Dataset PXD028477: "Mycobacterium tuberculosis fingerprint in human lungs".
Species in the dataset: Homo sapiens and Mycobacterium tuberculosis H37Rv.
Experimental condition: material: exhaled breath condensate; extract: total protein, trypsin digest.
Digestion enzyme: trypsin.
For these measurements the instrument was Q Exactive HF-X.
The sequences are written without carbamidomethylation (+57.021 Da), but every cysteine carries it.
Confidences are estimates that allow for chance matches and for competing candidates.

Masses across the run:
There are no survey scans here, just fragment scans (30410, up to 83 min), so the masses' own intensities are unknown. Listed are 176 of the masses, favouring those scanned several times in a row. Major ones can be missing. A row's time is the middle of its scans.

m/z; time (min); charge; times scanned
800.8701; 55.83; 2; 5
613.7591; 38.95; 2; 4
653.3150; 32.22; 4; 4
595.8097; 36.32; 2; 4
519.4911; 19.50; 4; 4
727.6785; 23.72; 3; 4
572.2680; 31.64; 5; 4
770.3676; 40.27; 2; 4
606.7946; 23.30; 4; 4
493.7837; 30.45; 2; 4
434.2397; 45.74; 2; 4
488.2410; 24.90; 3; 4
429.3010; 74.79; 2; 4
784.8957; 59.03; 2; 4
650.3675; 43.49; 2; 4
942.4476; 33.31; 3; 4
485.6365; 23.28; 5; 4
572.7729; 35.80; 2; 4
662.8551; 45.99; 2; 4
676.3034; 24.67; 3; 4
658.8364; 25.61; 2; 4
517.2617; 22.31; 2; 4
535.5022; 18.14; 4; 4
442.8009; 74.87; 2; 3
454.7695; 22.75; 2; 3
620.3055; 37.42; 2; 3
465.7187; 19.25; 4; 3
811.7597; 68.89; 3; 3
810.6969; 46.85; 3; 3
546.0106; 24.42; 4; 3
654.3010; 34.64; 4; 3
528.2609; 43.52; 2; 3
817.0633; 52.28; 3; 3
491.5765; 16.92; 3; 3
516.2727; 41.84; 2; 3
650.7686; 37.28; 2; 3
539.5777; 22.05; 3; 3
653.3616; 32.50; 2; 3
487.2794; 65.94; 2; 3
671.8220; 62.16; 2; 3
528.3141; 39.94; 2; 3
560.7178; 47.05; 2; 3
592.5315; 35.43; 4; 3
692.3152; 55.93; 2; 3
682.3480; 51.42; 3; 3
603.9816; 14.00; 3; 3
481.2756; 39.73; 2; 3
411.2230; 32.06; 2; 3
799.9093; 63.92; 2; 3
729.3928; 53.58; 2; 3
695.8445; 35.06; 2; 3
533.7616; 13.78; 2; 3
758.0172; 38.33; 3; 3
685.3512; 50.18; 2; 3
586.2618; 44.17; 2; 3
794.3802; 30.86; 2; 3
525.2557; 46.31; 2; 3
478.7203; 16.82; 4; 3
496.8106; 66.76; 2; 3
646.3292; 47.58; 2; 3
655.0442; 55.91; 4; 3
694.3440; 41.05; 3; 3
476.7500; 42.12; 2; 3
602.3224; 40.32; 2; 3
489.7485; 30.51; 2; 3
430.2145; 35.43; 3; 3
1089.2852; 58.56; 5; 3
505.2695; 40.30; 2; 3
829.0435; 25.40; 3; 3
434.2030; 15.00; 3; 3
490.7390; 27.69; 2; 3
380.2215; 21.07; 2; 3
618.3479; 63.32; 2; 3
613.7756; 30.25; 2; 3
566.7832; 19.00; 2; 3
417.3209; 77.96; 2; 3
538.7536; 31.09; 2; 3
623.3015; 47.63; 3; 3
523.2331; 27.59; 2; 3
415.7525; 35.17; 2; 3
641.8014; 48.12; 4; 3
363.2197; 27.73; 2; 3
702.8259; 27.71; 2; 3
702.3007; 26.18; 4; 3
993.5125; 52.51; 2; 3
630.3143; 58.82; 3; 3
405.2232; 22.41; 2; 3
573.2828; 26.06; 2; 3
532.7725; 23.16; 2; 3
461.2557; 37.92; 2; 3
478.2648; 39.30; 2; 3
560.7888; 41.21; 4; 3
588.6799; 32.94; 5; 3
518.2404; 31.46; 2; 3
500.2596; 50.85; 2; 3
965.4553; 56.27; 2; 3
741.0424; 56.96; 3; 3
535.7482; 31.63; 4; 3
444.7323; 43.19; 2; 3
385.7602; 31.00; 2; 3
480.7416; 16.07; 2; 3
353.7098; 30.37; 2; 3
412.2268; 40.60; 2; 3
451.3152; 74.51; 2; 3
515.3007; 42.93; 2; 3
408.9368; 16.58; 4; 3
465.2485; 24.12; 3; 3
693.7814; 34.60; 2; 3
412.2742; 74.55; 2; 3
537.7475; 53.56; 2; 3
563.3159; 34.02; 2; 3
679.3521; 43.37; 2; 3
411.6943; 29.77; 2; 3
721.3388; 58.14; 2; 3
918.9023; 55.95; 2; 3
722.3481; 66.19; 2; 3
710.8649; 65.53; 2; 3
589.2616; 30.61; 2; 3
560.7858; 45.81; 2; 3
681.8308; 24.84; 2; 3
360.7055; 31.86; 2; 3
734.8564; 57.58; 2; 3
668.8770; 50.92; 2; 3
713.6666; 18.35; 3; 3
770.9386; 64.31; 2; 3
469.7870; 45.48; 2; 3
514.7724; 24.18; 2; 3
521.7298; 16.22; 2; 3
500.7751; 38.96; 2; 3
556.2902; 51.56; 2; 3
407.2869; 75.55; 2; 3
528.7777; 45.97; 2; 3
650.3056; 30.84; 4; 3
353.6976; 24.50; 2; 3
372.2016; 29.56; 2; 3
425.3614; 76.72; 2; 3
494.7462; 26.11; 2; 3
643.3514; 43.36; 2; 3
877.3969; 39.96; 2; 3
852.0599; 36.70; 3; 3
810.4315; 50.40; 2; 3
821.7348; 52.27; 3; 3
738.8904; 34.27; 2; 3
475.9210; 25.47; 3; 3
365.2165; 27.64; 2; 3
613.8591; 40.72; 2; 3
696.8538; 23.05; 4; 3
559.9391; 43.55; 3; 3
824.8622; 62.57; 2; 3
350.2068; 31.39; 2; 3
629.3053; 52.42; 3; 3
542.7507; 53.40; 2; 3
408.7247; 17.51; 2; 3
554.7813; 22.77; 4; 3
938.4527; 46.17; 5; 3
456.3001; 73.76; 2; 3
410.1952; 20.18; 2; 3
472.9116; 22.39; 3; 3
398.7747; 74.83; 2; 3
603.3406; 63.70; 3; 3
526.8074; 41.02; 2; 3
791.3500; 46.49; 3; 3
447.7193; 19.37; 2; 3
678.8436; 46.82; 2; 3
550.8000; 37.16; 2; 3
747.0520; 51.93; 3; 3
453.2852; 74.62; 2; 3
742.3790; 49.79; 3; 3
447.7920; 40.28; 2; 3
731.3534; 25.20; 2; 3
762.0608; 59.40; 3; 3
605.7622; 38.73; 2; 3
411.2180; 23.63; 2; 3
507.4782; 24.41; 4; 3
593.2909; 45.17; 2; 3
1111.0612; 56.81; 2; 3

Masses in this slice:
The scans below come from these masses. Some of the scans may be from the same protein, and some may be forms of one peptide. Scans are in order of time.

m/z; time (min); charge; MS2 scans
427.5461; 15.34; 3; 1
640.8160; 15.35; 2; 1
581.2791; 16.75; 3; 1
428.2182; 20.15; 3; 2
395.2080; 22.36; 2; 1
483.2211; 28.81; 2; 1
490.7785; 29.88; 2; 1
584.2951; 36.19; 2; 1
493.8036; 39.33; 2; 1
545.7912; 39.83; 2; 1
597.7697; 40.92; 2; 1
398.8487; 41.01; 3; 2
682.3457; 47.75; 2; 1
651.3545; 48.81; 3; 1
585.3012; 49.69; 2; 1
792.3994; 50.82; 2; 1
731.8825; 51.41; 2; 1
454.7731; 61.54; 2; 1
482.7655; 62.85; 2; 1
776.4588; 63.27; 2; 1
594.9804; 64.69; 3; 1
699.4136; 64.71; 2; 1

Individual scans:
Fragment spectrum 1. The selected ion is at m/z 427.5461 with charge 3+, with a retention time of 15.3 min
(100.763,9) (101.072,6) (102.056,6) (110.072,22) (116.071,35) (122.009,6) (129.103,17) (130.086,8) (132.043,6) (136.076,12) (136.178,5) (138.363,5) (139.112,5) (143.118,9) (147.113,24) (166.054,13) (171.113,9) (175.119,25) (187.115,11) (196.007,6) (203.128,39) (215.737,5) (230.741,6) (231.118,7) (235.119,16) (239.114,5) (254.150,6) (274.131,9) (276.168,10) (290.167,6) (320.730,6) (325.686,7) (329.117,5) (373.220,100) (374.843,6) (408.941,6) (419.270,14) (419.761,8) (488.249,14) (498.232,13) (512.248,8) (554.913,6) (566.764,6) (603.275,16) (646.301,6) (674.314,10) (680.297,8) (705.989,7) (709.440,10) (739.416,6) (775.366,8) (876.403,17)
Assignments:
175.119	y1 +R
276.168	y2 +T
373.220	y3 +P
187.115	y3²⁺
488.249	y4 +D
603.275	y5 +D
674.314	y6 +A
775.366	y7 +T
876.403	y8 +T
171.113	b2 +LG
498.232	y9-H2O²⁺
143.118	a2
235.119	int(PH)
239.114	int(HT)
110.072	immonium H
Candidate peptides:
1. LGPHTTADDPTR, almost certain
Protein: 3-methyl-2-oxobutanoate dehydrogenase subunit alpha (bkdA, P9WIS3)

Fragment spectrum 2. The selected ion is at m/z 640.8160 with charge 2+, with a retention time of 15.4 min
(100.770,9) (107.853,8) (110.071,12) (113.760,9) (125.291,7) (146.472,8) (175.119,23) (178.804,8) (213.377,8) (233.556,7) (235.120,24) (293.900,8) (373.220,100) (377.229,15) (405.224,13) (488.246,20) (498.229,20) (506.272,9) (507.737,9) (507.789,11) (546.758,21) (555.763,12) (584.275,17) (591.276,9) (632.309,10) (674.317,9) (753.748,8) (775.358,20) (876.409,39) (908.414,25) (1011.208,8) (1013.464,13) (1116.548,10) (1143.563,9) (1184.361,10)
The same neutral mass as scan 1, in a different charge state and at about the same time. The peaks in common include that scan's y1, y3, y4, y6, y7 and y8.
Assignments:
175.119	y1 +R
373.220	y3 +PT
488.246	y4 +D
674.317	y6 +AD
775.358	y7 +T
876.409	y8 +T
1013.464	y9 +H
555.763	y10²⁺ +P
584.275	y11²⁺ +G
405.224	b4
506.272	b5 +T
908.414	b9
498.229	y9-H2O²⁺
546.758	y10-H2O²⁺
377.229	a4
632.309	precursor-NH3²⁺
235.120	int(PH)
110.071	immonium H
Candidate peptides:
1. LGPHTTADDPTR, almost certain
Protein: 3-methyl-2-oxobutanoate dehydrogenase subunit alpha (bkdA, P9WIS3)

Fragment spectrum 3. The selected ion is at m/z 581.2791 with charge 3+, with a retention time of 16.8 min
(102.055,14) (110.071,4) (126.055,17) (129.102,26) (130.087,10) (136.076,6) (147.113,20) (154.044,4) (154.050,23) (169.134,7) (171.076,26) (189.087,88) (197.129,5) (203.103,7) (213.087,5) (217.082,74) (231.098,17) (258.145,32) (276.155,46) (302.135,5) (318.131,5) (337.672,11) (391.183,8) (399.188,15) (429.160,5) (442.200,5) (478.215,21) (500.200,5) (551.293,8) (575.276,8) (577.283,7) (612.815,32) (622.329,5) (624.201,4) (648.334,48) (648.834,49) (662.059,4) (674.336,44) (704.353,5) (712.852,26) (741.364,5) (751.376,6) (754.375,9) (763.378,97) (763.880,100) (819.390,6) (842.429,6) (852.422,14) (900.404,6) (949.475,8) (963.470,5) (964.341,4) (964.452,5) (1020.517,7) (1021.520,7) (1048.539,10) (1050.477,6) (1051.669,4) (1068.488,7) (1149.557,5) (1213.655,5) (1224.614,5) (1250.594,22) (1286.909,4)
Assignments:
147.113	y1 +K
276.155	y2 +E
391.183	y3 +D
478.215	y4 +S
577.283	y5 +V
674.336	y6 +P
337.672	y6²⁺
842.429	y8 +PA
1224.614	y11 +PRE
612.815	y11²⁺
648.334	y12²⁺ +A
712.852	y13²⁺ +E
763.378	y14²⁺ +T
217.082	b2 +SE
318.131	b3 +T
900.404	b8
1068.488	b10 +PA
129.102	y1-H2O
130.087	y1-NH3
258.145	y2-H2O
231.098	y4-NH3²⁺
754.375	y14-H2O²⁺
819.390	y15-NH3²⁺
429.160	b4-H2O
500.200	b5-H2O
1050.477	b10-H2O
189.087	a2
575.276	precursor-H2O³⁺
169.134	int(PV-CO)
197.129	int(PV)
302.135	int(TEA)
399.188	int(TEAP)
551.293	int(PREPA)
102.055	immonium E
648.834	y12²⁺ isotope
763.880	y14²⁺ isotope
Candidate peptides:
1. SETEAPREPAPVSDEK, almost certain
Protein: Aldehyde dehydrogenase (Rv0147, P96824)

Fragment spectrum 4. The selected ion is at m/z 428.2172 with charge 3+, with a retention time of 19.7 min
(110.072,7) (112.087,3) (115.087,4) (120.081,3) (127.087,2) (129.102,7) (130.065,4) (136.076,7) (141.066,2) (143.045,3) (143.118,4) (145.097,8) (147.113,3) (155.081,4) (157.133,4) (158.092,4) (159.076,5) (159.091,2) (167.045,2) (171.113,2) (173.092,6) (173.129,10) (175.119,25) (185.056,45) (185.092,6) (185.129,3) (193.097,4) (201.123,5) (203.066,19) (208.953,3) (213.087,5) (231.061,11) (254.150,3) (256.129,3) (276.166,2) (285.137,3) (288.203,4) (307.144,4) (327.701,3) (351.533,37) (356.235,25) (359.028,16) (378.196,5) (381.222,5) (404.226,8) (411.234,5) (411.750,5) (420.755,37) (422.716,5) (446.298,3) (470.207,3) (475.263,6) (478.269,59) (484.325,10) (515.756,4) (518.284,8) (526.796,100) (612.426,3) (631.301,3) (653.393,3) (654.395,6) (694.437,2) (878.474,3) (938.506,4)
Assignments:
175.119	y1 +R
288.203	y2 +L
484.325	y4 +PV
356.235	y6²⁺ +AR
420.755	y7²⁺ +E
478.269	y8²⁺ +D
526.796	y9²⁺ +P
351.533	y9³⁺
231.061	b2 +DD
158.092	y1-NH3
694.437	y6-NH3
411.750	y7-H2O²⁺
938.506	y8-NH3
518.284	y9-NH3²⁺
203.066	a2
185.092	int(DP-CO)
213.087	int(DP)
112.087	immonium R-NH3
Candidate peptides:
1. DDPDEARPVLR, almost certain
Protein: Conserved protein (Rv3237c, O05882)

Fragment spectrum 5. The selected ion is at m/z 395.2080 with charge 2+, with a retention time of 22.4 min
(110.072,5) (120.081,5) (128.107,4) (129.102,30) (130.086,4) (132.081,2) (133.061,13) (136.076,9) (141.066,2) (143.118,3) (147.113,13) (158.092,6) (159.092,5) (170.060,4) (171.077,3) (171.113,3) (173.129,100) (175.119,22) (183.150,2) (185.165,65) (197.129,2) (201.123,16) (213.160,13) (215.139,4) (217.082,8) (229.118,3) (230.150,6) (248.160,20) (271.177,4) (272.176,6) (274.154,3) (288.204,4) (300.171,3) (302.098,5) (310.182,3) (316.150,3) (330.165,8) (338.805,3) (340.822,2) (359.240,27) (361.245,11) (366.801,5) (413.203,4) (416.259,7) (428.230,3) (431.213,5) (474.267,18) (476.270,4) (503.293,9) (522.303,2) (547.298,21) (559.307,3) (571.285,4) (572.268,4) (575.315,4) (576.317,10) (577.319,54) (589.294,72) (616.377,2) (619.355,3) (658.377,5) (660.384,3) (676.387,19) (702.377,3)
Assignments:
175.119	y1 +R
288.204	y2 +I
359.240	y3 +A
474.267	y4 +D
589.294	y5 +D
702.377	y6 +L
201.123	b2 +SL
316.150	b3 +D
158.092	y1-NH3
271.177	y2-NH3
571.285	y5-H2O
572.268	y5-NH3
173.129	a2
302.098	int(DDA)
Candidate peptides:
1. SLDDAIR, almost certain
Protein: Aldehyde dehydrogenase (Rv0147, P96824)

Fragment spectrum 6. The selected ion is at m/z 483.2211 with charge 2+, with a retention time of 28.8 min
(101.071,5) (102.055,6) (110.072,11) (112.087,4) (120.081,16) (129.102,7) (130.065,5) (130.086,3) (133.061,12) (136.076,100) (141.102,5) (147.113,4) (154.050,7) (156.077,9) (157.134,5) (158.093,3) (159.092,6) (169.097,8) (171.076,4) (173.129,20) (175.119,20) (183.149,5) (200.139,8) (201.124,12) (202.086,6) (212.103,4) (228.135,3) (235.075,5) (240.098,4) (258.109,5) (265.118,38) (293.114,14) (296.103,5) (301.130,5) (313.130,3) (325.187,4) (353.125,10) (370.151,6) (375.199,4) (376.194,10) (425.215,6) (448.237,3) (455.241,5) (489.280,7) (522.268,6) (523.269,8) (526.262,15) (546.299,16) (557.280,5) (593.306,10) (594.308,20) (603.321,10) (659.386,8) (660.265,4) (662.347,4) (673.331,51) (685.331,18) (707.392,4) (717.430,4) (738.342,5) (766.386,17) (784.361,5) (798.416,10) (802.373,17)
Assignments:
175.119	y1 +R
425.215	y3 +SY
526.262	y4 +T
673.331	y5 +F
802.373	y6 +E
293.114	b2 +YE
158.093	y1-NH3
784.361	y6-H2O
265.118	a2
102.055	immonium E
112.087	immonium R-NH3
120.081	immonium F
136.076	immonium Y
Candidate peptides:
1. YEFTSYR, almost certain
Protein: Conserved protein (Rv3237c, O05882)
Looks chimeric with: EGAIAFAER, charge 2, m/z 482.25; its peaks: b3 258.109, y3 375.199, y4 522.268, y5 593.306

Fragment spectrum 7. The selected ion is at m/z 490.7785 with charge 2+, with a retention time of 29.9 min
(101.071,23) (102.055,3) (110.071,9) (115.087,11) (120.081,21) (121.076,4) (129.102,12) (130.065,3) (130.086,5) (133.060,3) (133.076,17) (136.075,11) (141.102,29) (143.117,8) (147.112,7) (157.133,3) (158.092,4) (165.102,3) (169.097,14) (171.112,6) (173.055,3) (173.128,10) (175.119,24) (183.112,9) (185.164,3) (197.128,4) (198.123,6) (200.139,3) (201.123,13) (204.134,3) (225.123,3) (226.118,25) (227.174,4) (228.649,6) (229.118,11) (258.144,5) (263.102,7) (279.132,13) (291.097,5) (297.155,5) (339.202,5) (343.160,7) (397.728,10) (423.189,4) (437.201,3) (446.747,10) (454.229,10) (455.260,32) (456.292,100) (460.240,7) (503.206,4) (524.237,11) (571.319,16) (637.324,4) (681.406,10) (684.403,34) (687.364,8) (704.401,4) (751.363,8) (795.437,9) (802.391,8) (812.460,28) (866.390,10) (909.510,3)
Assignments:
175.119	y1 +R
456.292	y4 +PAL
228.649	y4²⁺
571.319	y5 +D
684.403	y6 +L
812.460	y7 +Q
909.510	y8 +P
455.260	y8²⁺
169.097	b2 +AP
297.155	b3 +Q
158.092	y1-NH3
795.437	y7-NH3
397.728	y7-H2O²⁺
446.747	y8-NH3²⁺
141.102	a2
198.123	int(PQ-CO)
201.123	int(LD-CO)
226.118	int(PQ)
229.118	int(LD)
339.202	int(PQL)
454.229	int(PQLD)
101.071	immonium Q
Candidate peptides:
1. APQLDPALR, almost certain
Protein: Possible conserved membrane protein (Rv3695, O69663)

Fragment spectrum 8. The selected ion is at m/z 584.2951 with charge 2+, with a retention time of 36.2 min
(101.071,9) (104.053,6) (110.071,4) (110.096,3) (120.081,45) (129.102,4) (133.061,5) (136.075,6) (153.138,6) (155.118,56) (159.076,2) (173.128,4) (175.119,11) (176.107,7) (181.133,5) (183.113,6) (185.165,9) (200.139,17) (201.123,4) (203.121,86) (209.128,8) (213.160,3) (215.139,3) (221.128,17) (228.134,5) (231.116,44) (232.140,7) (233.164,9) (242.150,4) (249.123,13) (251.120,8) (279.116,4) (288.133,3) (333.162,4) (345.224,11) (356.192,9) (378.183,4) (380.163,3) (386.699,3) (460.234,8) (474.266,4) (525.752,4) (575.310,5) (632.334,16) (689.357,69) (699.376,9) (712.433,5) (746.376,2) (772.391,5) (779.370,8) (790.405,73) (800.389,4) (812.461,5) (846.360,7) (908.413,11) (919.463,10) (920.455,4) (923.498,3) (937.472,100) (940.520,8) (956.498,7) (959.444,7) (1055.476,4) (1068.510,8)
Assignments:
175.119	y1 +R
232.140	y2 +G
345.224	y3 +I
474.266	y4 +E
575.310	y5 +T
632.334	y6 +G
689.357	y7 +G
790.405	y8 +T
937.472	y9 +F
1068.510	y10 +M
231.116	b2 +VM
378.183	b3 +F
772.391	y8-H2O
386.699	y8-H2O²⁺
919.463	y9-H2O
460.234	y9-H2O²⁺
525.752	y10-H2O²⁺
203.121	a2
159.076	int(TG)
221.128	int(FT-CO)
249.123	int(FT)
251.120	int(MF-CO)
279.116	int(MF)
380.163	int(MFT)
104.053	immonium M
120.081	immonium F
Candidate peptides:
1. VMFTGGTEIGR, almost certain
Protein: Aldehyde dehydrogenase (Rv0147, P96824)

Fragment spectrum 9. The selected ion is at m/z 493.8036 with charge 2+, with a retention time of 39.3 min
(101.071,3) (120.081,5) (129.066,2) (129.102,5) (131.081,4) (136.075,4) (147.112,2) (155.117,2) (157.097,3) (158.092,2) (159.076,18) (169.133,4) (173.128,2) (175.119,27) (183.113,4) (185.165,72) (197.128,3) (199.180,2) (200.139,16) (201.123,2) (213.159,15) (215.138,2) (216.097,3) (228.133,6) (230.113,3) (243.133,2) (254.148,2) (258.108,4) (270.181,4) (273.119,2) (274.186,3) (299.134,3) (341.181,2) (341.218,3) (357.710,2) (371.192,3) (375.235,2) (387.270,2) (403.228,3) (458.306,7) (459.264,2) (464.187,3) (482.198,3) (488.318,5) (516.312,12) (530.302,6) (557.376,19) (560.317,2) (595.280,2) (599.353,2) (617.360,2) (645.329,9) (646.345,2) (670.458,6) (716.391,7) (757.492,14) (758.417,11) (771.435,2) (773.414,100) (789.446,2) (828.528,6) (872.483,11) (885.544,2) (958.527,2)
Assignments:
175.119	y1 +R
274.186	y2 +V
387.270	y3 +I
458.306	y4 +A
557.376	y5 +V
670.458	y6 +I
757.492	y7 +S
828.528	y8 +A
885.544	y9 +G
159.076	b2 +TG
230.113	b3 +A
158.092	y1-NH3
299.134	b4-H2O
131.081	a2
216.097	int(GAS)
Candidate peptides:
1. TGASIVAIVR, almost certain
Protein: Conserved protein (Rv3237c, O05882)
Looks chimeric with: ESHQLLGPELISR, charge 3, m/z 493.60; its peaks: y3 375.235, b4 482.198, y4 488.318, b5 595.280, y5 617.360, y7 771.435

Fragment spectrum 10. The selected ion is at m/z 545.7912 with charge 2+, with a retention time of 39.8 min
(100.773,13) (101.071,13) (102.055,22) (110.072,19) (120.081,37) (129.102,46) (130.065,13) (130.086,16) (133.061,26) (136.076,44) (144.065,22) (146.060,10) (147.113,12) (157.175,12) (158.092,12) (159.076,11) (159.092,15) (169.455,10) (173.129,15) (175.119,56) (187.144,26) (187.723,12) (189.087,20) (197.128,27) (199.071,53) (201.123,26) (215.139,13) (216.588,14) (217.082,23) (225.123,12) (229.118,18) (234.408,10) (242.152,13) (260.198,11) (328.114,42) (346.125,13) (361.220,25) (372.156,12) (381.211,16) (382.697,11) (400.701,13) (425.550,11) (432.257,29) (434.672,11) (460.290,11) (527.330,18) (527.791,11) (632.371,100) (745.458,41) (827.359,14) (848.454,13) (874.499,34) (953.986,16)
Assignments:
175.119	y1 +R
361.220	y3 +SV
432.257	y4 +A
632.371	y6 +SL
745.458	y7 +L
874.499	y8 +E
217.082	b2 +DT
346.125	b3 +E
158.092	y1-NH3
527.330	y5-H2O
199.071	b2-H2O
328.114	b3-H2O
189.087	a2
159.076	int(AS)
173.129	int(LS-CO)
201.123	int(LS)
102.055	immonium E
Candidate peptides:
1. DTELSLASVR, almost certain
Protein: Possible oxidoreductase (Rv0139, P96816)

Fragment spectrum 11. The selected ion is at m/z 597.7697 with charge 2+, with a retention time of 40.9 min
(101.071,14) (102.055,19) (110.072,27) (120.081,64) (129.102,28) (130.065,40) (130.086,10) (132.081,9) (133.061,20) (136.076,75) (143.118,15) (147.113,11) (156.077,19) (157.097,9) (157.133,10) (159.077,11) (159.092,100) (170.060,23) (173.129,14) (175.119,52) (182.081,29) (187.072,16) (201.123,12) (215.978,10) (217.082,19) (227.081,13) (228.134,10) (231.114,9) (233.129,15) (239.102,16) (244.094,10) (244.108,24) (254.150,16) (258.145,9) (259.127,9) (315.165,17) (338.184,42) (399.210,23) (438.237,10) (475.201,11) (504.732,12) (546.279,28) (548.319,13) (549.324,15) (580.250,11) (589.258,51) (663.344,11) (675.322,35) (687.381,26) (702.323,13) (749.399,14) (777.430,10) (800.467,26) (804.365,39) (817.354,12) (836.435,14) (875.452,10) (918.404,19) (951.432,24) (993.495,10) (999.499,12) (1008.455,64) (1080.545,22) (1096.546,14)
Assignments:
175.119	y1 +R
399.210	y3 +SH
546.279	y4 +F
675.322	y5 +E
804.365	y6 +E
951.432	y7 +F
1008.455	y8 +G
504.732	y8²⁺
244.108	b2 +WG
589.258	precursor-NH3²⁺
102.055	immonium E
110.072	immonium H
120.081	immonium F
159.092	immonium W
Candidate peptides:
1. WGFEEFSHR, almost certain
Protein: Aldehyde dehydrogenase (Rv0147, P96824)

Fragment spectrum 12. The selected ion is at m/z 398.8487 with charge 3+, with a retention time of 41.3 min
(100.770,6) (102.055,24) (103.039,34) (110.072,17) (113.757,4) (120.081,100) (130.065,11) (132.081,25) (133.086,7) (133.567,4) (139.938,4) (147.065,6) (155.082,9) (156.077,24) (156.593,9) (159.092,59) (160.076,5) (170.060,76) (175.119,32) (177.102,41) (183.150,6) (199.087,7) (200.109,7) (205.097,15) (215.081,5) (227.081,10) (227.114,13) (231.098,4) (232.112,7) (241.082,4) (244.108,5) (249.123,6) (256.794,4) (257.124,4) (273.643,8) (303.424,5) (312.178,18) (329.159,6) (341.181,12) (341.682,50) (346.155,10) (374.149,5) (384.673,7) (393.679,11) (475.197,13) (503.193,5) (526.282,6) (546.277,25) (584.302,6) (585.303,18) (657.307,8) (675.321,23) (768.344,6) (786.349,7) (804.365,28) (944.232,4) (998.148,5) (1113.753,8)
The same neutral mass as scan 11, in a different charge state and at about the same time. The peaks in common include scan 11's b2, y1, y4, y5 and y6.
Assignments:
175.119	y1 +R
312.178	y2 +H
156.593	y2²⁺
200.109	y3²⁺ +S
546.277	y4 +F
273.643	y4²⁺
675.321	y5 +E
804.365	y6 +E
244.108	b2 +WG
657.307	y5-H2O
329.159	y5-H2O²⁺
786.349	y6-H2O
393.679	y6-H2O²⁺
177.102	int(GF-CO)
205.097	int(GF)
102.055	immonium E
110.072	immonium H
120.081	immonium F
159.092	immonium W
Candidate peptides:
1. WGFEEFSHR, almost certain
Protein: Aldehyde dehydrogenase (Rv0147, P96824)

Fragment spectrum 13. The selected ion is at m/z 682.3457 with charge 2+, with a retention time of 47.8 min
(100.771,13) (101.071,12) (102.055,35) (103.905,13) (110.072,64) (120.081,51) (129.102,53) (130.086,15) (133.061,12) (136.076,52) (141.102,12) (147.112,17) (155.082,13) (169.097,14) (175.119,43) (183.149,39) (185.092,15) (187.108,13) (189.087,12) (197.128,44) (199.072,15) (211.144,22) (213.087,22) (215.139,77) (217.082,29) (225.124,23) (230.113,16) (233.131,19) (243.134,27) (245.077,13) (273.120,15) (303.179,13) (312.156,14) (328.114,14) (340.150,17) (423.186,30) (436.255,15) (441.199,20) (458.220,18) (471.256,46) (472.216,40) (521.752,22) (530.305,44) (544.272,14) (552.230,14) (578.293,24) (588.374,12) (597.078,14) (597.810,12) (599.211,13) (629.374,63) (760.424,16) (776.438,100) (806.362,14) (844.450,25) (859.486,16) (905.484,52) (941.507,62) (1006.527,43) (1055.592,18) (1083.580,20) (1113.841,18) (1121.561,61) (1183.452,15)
Assignments:
175.119	y1 +R
303.179	y2 +Q
530.305	y4 +NL
629.374	y5 +V
776.438	y6 +F
905.484	y7 +E
1006.527	y8 +T
1121.561	y9 +D
243.134	b2 +EL
225.124	b2-H2O
340.150	b3-H2O
441.199	b4-H2O
102.055	a1
215.139	a2
101.071	immonium Q
120.081	immonium F
Candidate peptides:
1. ELDTEFVNLQR, almost certain
Protein: 3-methyl-2-oxobutanoate dehydrogenase subunit alpha (bkdA, P9WIS3)

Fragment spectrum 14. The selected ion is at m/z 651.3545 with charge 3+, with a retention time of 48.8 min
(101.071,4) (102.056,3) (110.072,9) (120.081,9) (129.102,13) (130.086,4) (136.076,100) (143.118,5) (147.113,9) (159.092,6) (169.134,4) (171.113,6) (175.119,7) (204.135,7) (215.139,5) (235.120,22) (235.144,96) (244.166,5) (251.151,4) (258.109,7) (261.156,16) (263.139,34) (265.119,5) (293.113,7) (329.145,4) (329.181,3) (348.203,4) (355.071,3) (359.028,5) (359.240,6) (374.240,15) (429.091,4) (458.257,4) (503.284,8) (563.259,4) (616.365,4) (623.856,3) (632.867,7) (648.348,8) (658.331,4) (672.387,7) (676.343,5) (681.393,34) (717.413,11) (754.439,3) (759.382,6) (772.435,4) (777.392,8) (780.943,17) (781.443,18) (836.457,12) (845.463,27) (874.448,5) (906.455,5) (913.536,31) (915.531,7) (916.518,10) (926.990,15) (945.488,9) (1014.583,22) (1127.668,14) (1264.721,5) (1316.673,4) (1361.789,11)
Assignments:
147.113	y1 +K
204.135	y2 +G
261.156	y3 +G
374.240	y4 +L
503.284	y5 +E
616.365	y6 +L
717.413	y7 +T
913.536	y9 +PV
1014.583	y10 +T
1127.668	y11 +L
1264.721	y12 +H
632.867	y12²⁺
1361.789	y13 +P
681.393	y13²⁺
780.943	y16²⁺ +GAA
845.463	y17²⁺ +E
926.990	y18²⁺ +Y
263.139	b2 +VY
129.102	y1-H2O
130.086	y1-NH3
623.856	y12-H2O²⁺
672.387	y13-H2O²⁺
772.435	y16-NH3²⁺
836.457	y17-H2O²⁺
235.144	a2
143.118	int(LG-CO)
171.113	int(LG)
215.139	int(LT)
235.120	int(PH)
251.151	int(HL)
258.109	int(EGA)
265.119	int(YE-CO)
293.113	int(YE)
329.145	int(EGAA)
348.203	int(PHL)
102.056	immonium E
110.072	immonium H
136.076	immonium Y
781.443	y16²⁺ isotope
Candidate peptides:
1. VYEGAAPHLTPVTLELGGK, almost certain
Protein: Aldehyde dehydrogenase (Rv0147, P96824)

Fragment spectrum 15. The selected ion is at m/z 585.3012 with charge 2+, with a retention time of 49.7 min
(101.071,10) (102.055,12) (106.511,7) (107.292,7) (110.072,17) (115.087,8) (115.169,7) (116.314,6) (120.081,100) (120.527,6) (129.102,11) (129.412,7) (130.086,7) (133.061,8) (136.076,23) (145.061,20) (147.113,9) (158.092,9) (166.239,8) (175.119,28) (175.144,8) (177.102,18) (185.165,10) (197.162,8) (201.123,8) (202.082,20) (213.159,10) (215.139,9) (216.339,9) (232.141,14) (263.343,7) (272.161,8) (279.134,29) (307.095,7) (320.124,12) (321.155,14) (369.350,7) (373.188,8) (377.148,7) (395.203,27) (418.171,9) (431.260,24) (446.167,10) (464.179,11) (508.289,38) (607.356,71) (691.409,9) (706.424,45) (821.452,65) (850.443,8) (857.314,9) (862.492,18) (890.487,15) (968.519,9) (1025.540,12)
Assignments:
175.119	y1 +R
232.141	y2 +G
395.203	y3 +Y
508.289	y4 +L
607.356	y5 +V
706.424	y6 +V
821.452	y7 +D
968.519	y8 +F
1025.540	y9 +G
145.061	b2 +SG
202.082	b3 +G
464.179	b5 +FD
158.092	y1-NH3
446.167	b5-H2O
185.165	int(VL-CO)
213.159	int(VL)
320.124	int(GFD)
377.148	int(GGFD)
120.081	immonium F
136.076	immonium Y
Candidate peptides:
1. SGGFDVVLYGR, almost certain
Protein: Conserved protein (Rv3237c, O05882)

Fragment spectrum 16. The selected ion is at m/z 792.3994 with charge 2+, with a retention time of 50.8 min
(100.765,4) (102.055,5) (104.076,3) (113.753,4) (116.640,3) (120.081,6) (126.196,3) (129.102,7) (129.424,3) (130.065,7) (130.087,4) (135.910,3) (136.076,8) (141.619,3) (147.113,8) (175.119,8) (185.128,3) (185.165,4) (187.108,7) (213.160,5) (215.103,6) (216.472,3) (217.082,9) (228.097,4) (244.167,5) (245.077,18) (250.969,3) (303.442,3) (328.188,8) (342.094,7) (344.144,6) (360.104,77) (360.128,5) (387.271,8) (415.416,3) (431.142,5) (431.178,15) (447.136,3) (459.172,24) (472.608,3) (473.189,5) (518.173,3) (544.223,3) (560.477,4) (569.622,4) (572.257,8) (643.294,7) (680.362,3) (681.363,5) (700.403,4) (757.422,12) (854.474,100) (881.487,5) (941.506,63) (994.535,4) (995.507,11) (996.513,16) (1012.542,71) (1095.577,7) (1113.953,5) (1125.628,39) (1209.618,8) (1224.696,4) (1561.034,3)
Assignments:
175.119	y1 +R
387.271	y3 +VL
700.403	y6 +PTD
757.422	y7 +G
854.474	y8 +P
941.506	y9 +S
1012.542	y10 +A
1125.628	y11 +L
1224.696	y12 +V
245.077	b2 +DE
360.104	b3 +D
459.172	b4 +V
572.257	b5 +L
643.294	b6 +A
994.535	y10-H2O
342.094	b3-H2O
217.082	a2
431.178	a4
185.128	int(LA)
185.165	int(VL-CO)
187.108	int(DV-CO)
213.160	int(VL)
215.103	int(DV)
328.188	int(DVL)
344.144	int(EDV)
102.055	immonium E
Candidate peptides:
1. DEDVLASPGPTDVLR, almost certain
Protein: Conserved protein (Rv3237c, O05882)

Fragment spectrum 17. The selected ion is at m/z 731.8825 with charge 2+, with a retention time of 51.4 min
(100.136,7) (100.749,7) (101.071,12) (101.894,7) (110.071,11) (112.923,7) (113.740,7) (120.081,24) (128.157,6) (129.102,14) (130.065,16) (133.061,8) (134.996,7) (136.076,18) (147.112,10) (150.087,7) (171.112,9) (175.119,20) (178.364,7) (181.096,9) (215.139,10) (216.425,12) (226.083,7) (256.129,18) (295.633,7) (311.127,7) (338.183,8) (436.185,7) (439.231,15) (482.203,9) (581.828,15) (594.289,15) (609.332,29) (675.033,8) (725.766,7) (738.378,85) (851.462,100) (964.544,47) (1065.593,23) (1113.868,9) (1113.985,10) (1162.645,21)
Assignments:
175.119	y1 +R
338.183	y2 +Y
439.231	y3 +T
609.332	y5 +AV
738.378	y6 +E
851.462	y7 +I
964.544	y8 +L
1065.593	y9 +T
1162.645	y10 +P
581.828	y10²⁺
226.083	b3-H2O
594.289	b7-H2O
101.071	a2
171.112	int(AV)
215.139	int(TL)
256.129	int(GPT)
136.076	immonium Y
Candidate peptides:
1. AGDGPTLIEAVTYR, almost certain
Protein: 3-methyl-2-oxobutanoate dehydrogenase subunit alpha (bkdA, P9WIS3)

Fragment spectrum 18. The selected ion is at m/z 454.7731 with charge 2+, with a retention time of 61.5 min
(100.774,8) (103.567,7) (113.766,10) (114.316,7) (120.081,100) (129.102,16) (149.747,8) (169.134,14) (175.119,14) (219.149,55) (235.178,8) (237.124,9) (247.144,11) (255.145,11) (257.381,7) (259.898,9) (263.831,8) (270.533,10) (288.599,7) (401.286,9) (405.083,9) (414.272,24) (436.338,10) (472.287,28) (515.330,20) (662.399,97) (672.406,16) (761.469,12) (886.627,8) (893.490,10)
Assignments:
175.119	y1 +R
401.286	y3 +LL
515.330	y4 +N
662.399	y5 +F
761.469	y6 +V
247.144	b2 +FV
219.149	a2
120.081	immonium F
Candidate peptides:
1. FVFNLLR, about even
2. FVFNLIR, about even
Protein: Dedicator of cytokinesis protein 8 (DOCK8, Q8NF50, Homo sapiens)

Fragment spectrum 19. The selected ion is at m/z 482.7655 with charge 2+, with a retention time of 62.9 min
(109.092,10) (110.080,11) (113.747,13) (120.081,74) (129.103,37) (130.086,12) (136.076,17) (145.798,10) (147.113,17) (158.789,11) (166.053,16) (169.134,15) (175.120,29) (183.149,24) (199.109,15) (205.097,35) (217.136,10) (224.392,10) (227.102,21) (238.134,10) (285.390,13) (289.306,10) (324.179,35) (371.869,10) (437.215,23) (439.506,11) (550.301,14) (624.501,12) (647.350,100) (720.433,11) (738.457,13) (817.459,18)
Assignments:
175.120	y1 +R
437.215	y3 +FD
550.301	y4 +L
647.350	y5 +P
324.179	y5²⁺
817.459	y7 +GL
205.097	b2 +FG
120.081	immonium F
Candidate peptides:
1. FGLPLFDR, almost certain
Protein: Uncharacterized membrane protein Rv2637 (Rv2637, P9WP07)

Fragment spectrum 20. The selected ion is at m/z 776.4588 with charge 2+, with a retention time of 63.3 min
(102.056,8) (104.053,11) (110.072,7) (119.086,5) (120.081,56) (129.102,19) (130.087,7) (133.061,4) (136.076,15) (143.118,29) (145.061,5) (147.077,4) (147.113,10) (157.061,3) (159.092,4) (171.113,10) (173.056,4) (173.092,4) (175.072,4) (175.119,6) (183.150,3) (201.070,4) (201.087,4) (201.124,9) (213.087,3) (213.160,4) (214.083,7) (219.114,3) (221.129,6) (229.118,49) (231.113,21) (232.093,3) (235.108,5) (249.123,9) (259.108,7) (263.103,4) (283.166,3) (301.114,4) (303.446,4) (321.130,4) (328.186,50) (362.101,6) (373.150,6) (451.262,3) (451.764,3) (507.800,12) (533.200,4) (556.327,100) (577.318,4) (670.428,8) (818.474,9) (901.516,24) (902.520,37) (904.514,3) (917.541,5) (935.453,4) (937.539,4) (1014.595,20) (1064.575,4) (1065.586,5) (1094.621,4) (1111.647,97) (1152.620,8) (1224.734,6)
Assignments:
175.119	y1 +R
818.474	y8
917.541	y9 +V
1014.595	y10 +P
507.800	y10²⁺
1111.647	y11 +P
556.327	y11²⁺
1224.734	y12 +L
229.118	b2 +DI
328.186	b3 +V
1094.621	y11-NH3
201.124	a2
173.092	int(TA)
213.160	int(IV)
Candidate peptides:
1. DIVLPPVGTATTLVR, highly likely
Protein: Lipase LipV (lipV, L0TC47)

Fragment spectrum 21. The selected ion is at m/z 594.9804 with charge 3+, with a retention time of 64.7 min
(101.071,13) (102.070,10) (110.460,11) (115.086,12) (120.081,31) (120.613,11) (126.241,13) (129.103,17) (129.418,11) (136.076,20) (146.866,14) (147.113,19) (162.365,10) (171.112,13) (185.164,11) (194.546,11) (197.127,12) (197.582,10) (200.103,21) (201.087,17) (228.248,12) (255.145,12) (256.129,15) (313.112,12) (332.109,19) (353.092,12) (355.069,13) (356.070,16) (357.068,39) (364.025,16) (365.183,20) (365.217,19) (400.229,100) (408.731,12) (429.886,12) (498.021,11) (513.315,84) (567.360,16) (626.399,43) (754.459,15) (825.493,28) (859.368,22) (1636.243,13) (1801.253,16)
Assignments:
400.229	y4
513.315	y5 +L
626.399	y6 +I
754.459	y7 +Q
825.493	y8 +A
859.368	b8
255.145	y2-NH3
197.127	b2-H2O
101.071	immonium Q
Candidate peptides:
1. LTDEEAEAVAQILGAPR, highly likely
Protein: Conserved protein (Rv3237c, O05882)

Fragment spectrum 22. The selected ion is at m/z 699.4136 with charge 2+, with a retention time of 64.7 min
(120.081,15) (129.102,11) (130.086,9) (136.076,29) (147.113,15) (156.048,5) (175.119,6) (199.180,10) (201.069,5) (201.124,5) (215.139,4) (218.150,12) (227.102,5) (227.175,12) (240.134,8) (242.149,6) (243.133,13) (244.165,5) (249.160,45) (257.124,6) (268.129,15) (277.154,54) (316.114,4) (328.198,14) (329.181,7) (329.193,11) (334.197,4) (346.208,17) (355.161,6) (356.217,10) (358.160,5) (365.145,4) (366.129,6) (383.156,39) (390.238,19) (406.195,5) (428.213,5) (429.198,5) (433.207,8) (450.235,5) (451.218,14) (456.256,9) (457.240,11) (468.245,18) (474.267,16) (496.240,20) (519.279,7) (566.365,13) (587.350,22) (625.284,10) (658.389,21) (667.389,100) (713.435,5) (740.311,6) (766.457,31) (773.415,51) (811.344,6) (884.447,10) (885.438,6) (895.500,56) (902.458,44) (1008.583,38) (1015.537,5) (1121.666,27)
Assignments:
175.119	y1 +R
329.193	y3 +PG
667.389	y6 +PQL
334.197	y6²⁺
766.457	y7 +V
895.500	y8 +E
1008.583	y9 +L
1121.666	y10 +L
277.154	b2 +YL
390.238	b3 +L
249.160	a2
199.180	int(LL-CO)
215.139	int(LE-CO)
227.175	int(LL)
242.149	int(QL)
243.133	int(LE)
356.217	int(LLE)
136.076	immonium Y
Candidate peptides:
1. YLLLEVPQLPGR, almost certain
Protein: Aldehyde dehydrogenase (Rv0147, P96824)

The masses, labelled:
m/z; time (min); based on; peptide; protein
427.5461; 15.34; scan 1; LGPHTTADDPTR; bkdA
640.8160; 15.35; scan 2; LGPHTTADDPTR; bkdA
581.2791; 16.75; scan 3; SETEAPREPAPVSDEK; Aldehyde dehydrogenase (P96824)
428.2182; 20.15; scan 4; DDPDEARPVLR; Conserved protein (O05882)
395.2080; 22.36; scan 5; SLDDAIR; Aldehyde dehydrogenase (P96824)
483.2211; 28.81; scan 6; YEFTSYR; Conserved protein (O05882)
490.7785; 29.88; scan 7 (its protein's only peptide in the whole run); APQLDPALR; Possible conserved membrane protein (O69663) (rests on one peptide)
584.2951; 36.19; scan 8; VMFTGGTEIGR; Aldehyde dehydrogenase (P96824)
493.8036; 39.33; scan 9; TGASIVAIVR; Conserved protein (O05882)
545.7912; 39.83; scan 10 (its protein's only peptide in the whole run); DTELSLASVR; Possible oxidoreductase (P96816) (rests on one peptide)
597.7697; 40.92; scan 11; WGFEEFSHR; Aldehyde dehydrogenase (P96824)
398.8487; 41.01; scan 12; WGFEEFSHR; Aldehyde dehydrogenase (P96824)
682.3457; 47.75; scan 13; ELDTEFVNLQR; bkdA
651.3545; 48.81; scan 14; VYEGAAPHLTPVTLELGGK; Aldehyde dehydrogenase (P96824)
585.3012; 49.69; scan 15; SGGFDVVLYGR; Conserved protein (O05882)
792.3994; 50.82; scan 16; DEDVLASPGPTDVLR; Conserved protein (O05882)
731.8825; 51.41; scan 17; AGDGPTLIEAVTYR; bkdA
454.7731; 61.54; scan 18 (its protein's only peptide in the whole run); FVFNLLR (I or L uncertain); DOCK8 (rests on one peptide)
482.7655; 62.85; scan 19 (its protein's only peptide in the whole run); FGLPLFDR; Rv2637 (rests on one peptide)
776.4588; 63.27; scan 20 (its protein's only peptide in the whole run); DIVLPPVGTATTLVR; lipV (rests on one peptide)
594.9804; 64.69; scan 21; LTDEEAEAVAQILGAPR; Conserved protein (O05882)
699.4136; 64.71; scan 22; YLLLEVPQLPGR; Aldehyde dehydrogenase (P96824)

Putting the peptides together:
- Scans 1, 2, 13 and 17: 3 peptides of 3-methyl-2-oxobutanoate dehydrogenase subunit alpha (bkdA, P9WIS3). These scans cover residues 56-66 and 252-277 of its 367 residues.
- Scans 3, 5, 8, 11, 12, 14 and 22: 6 peptides of Aldehyde dehydrogenase (Rv0147, P96824). These scans cover residues 29-44, 130-141, 228-238, 240-258, 396-402 and 466-474 of its 506 residues.
- Scans 4, 6, 9, 15, 16 and 21: 6 peptides of Conserved protein (Rv3237c, O05882). These scans cover residues 15-21, 32-70 and 112-136 of its 160 residues.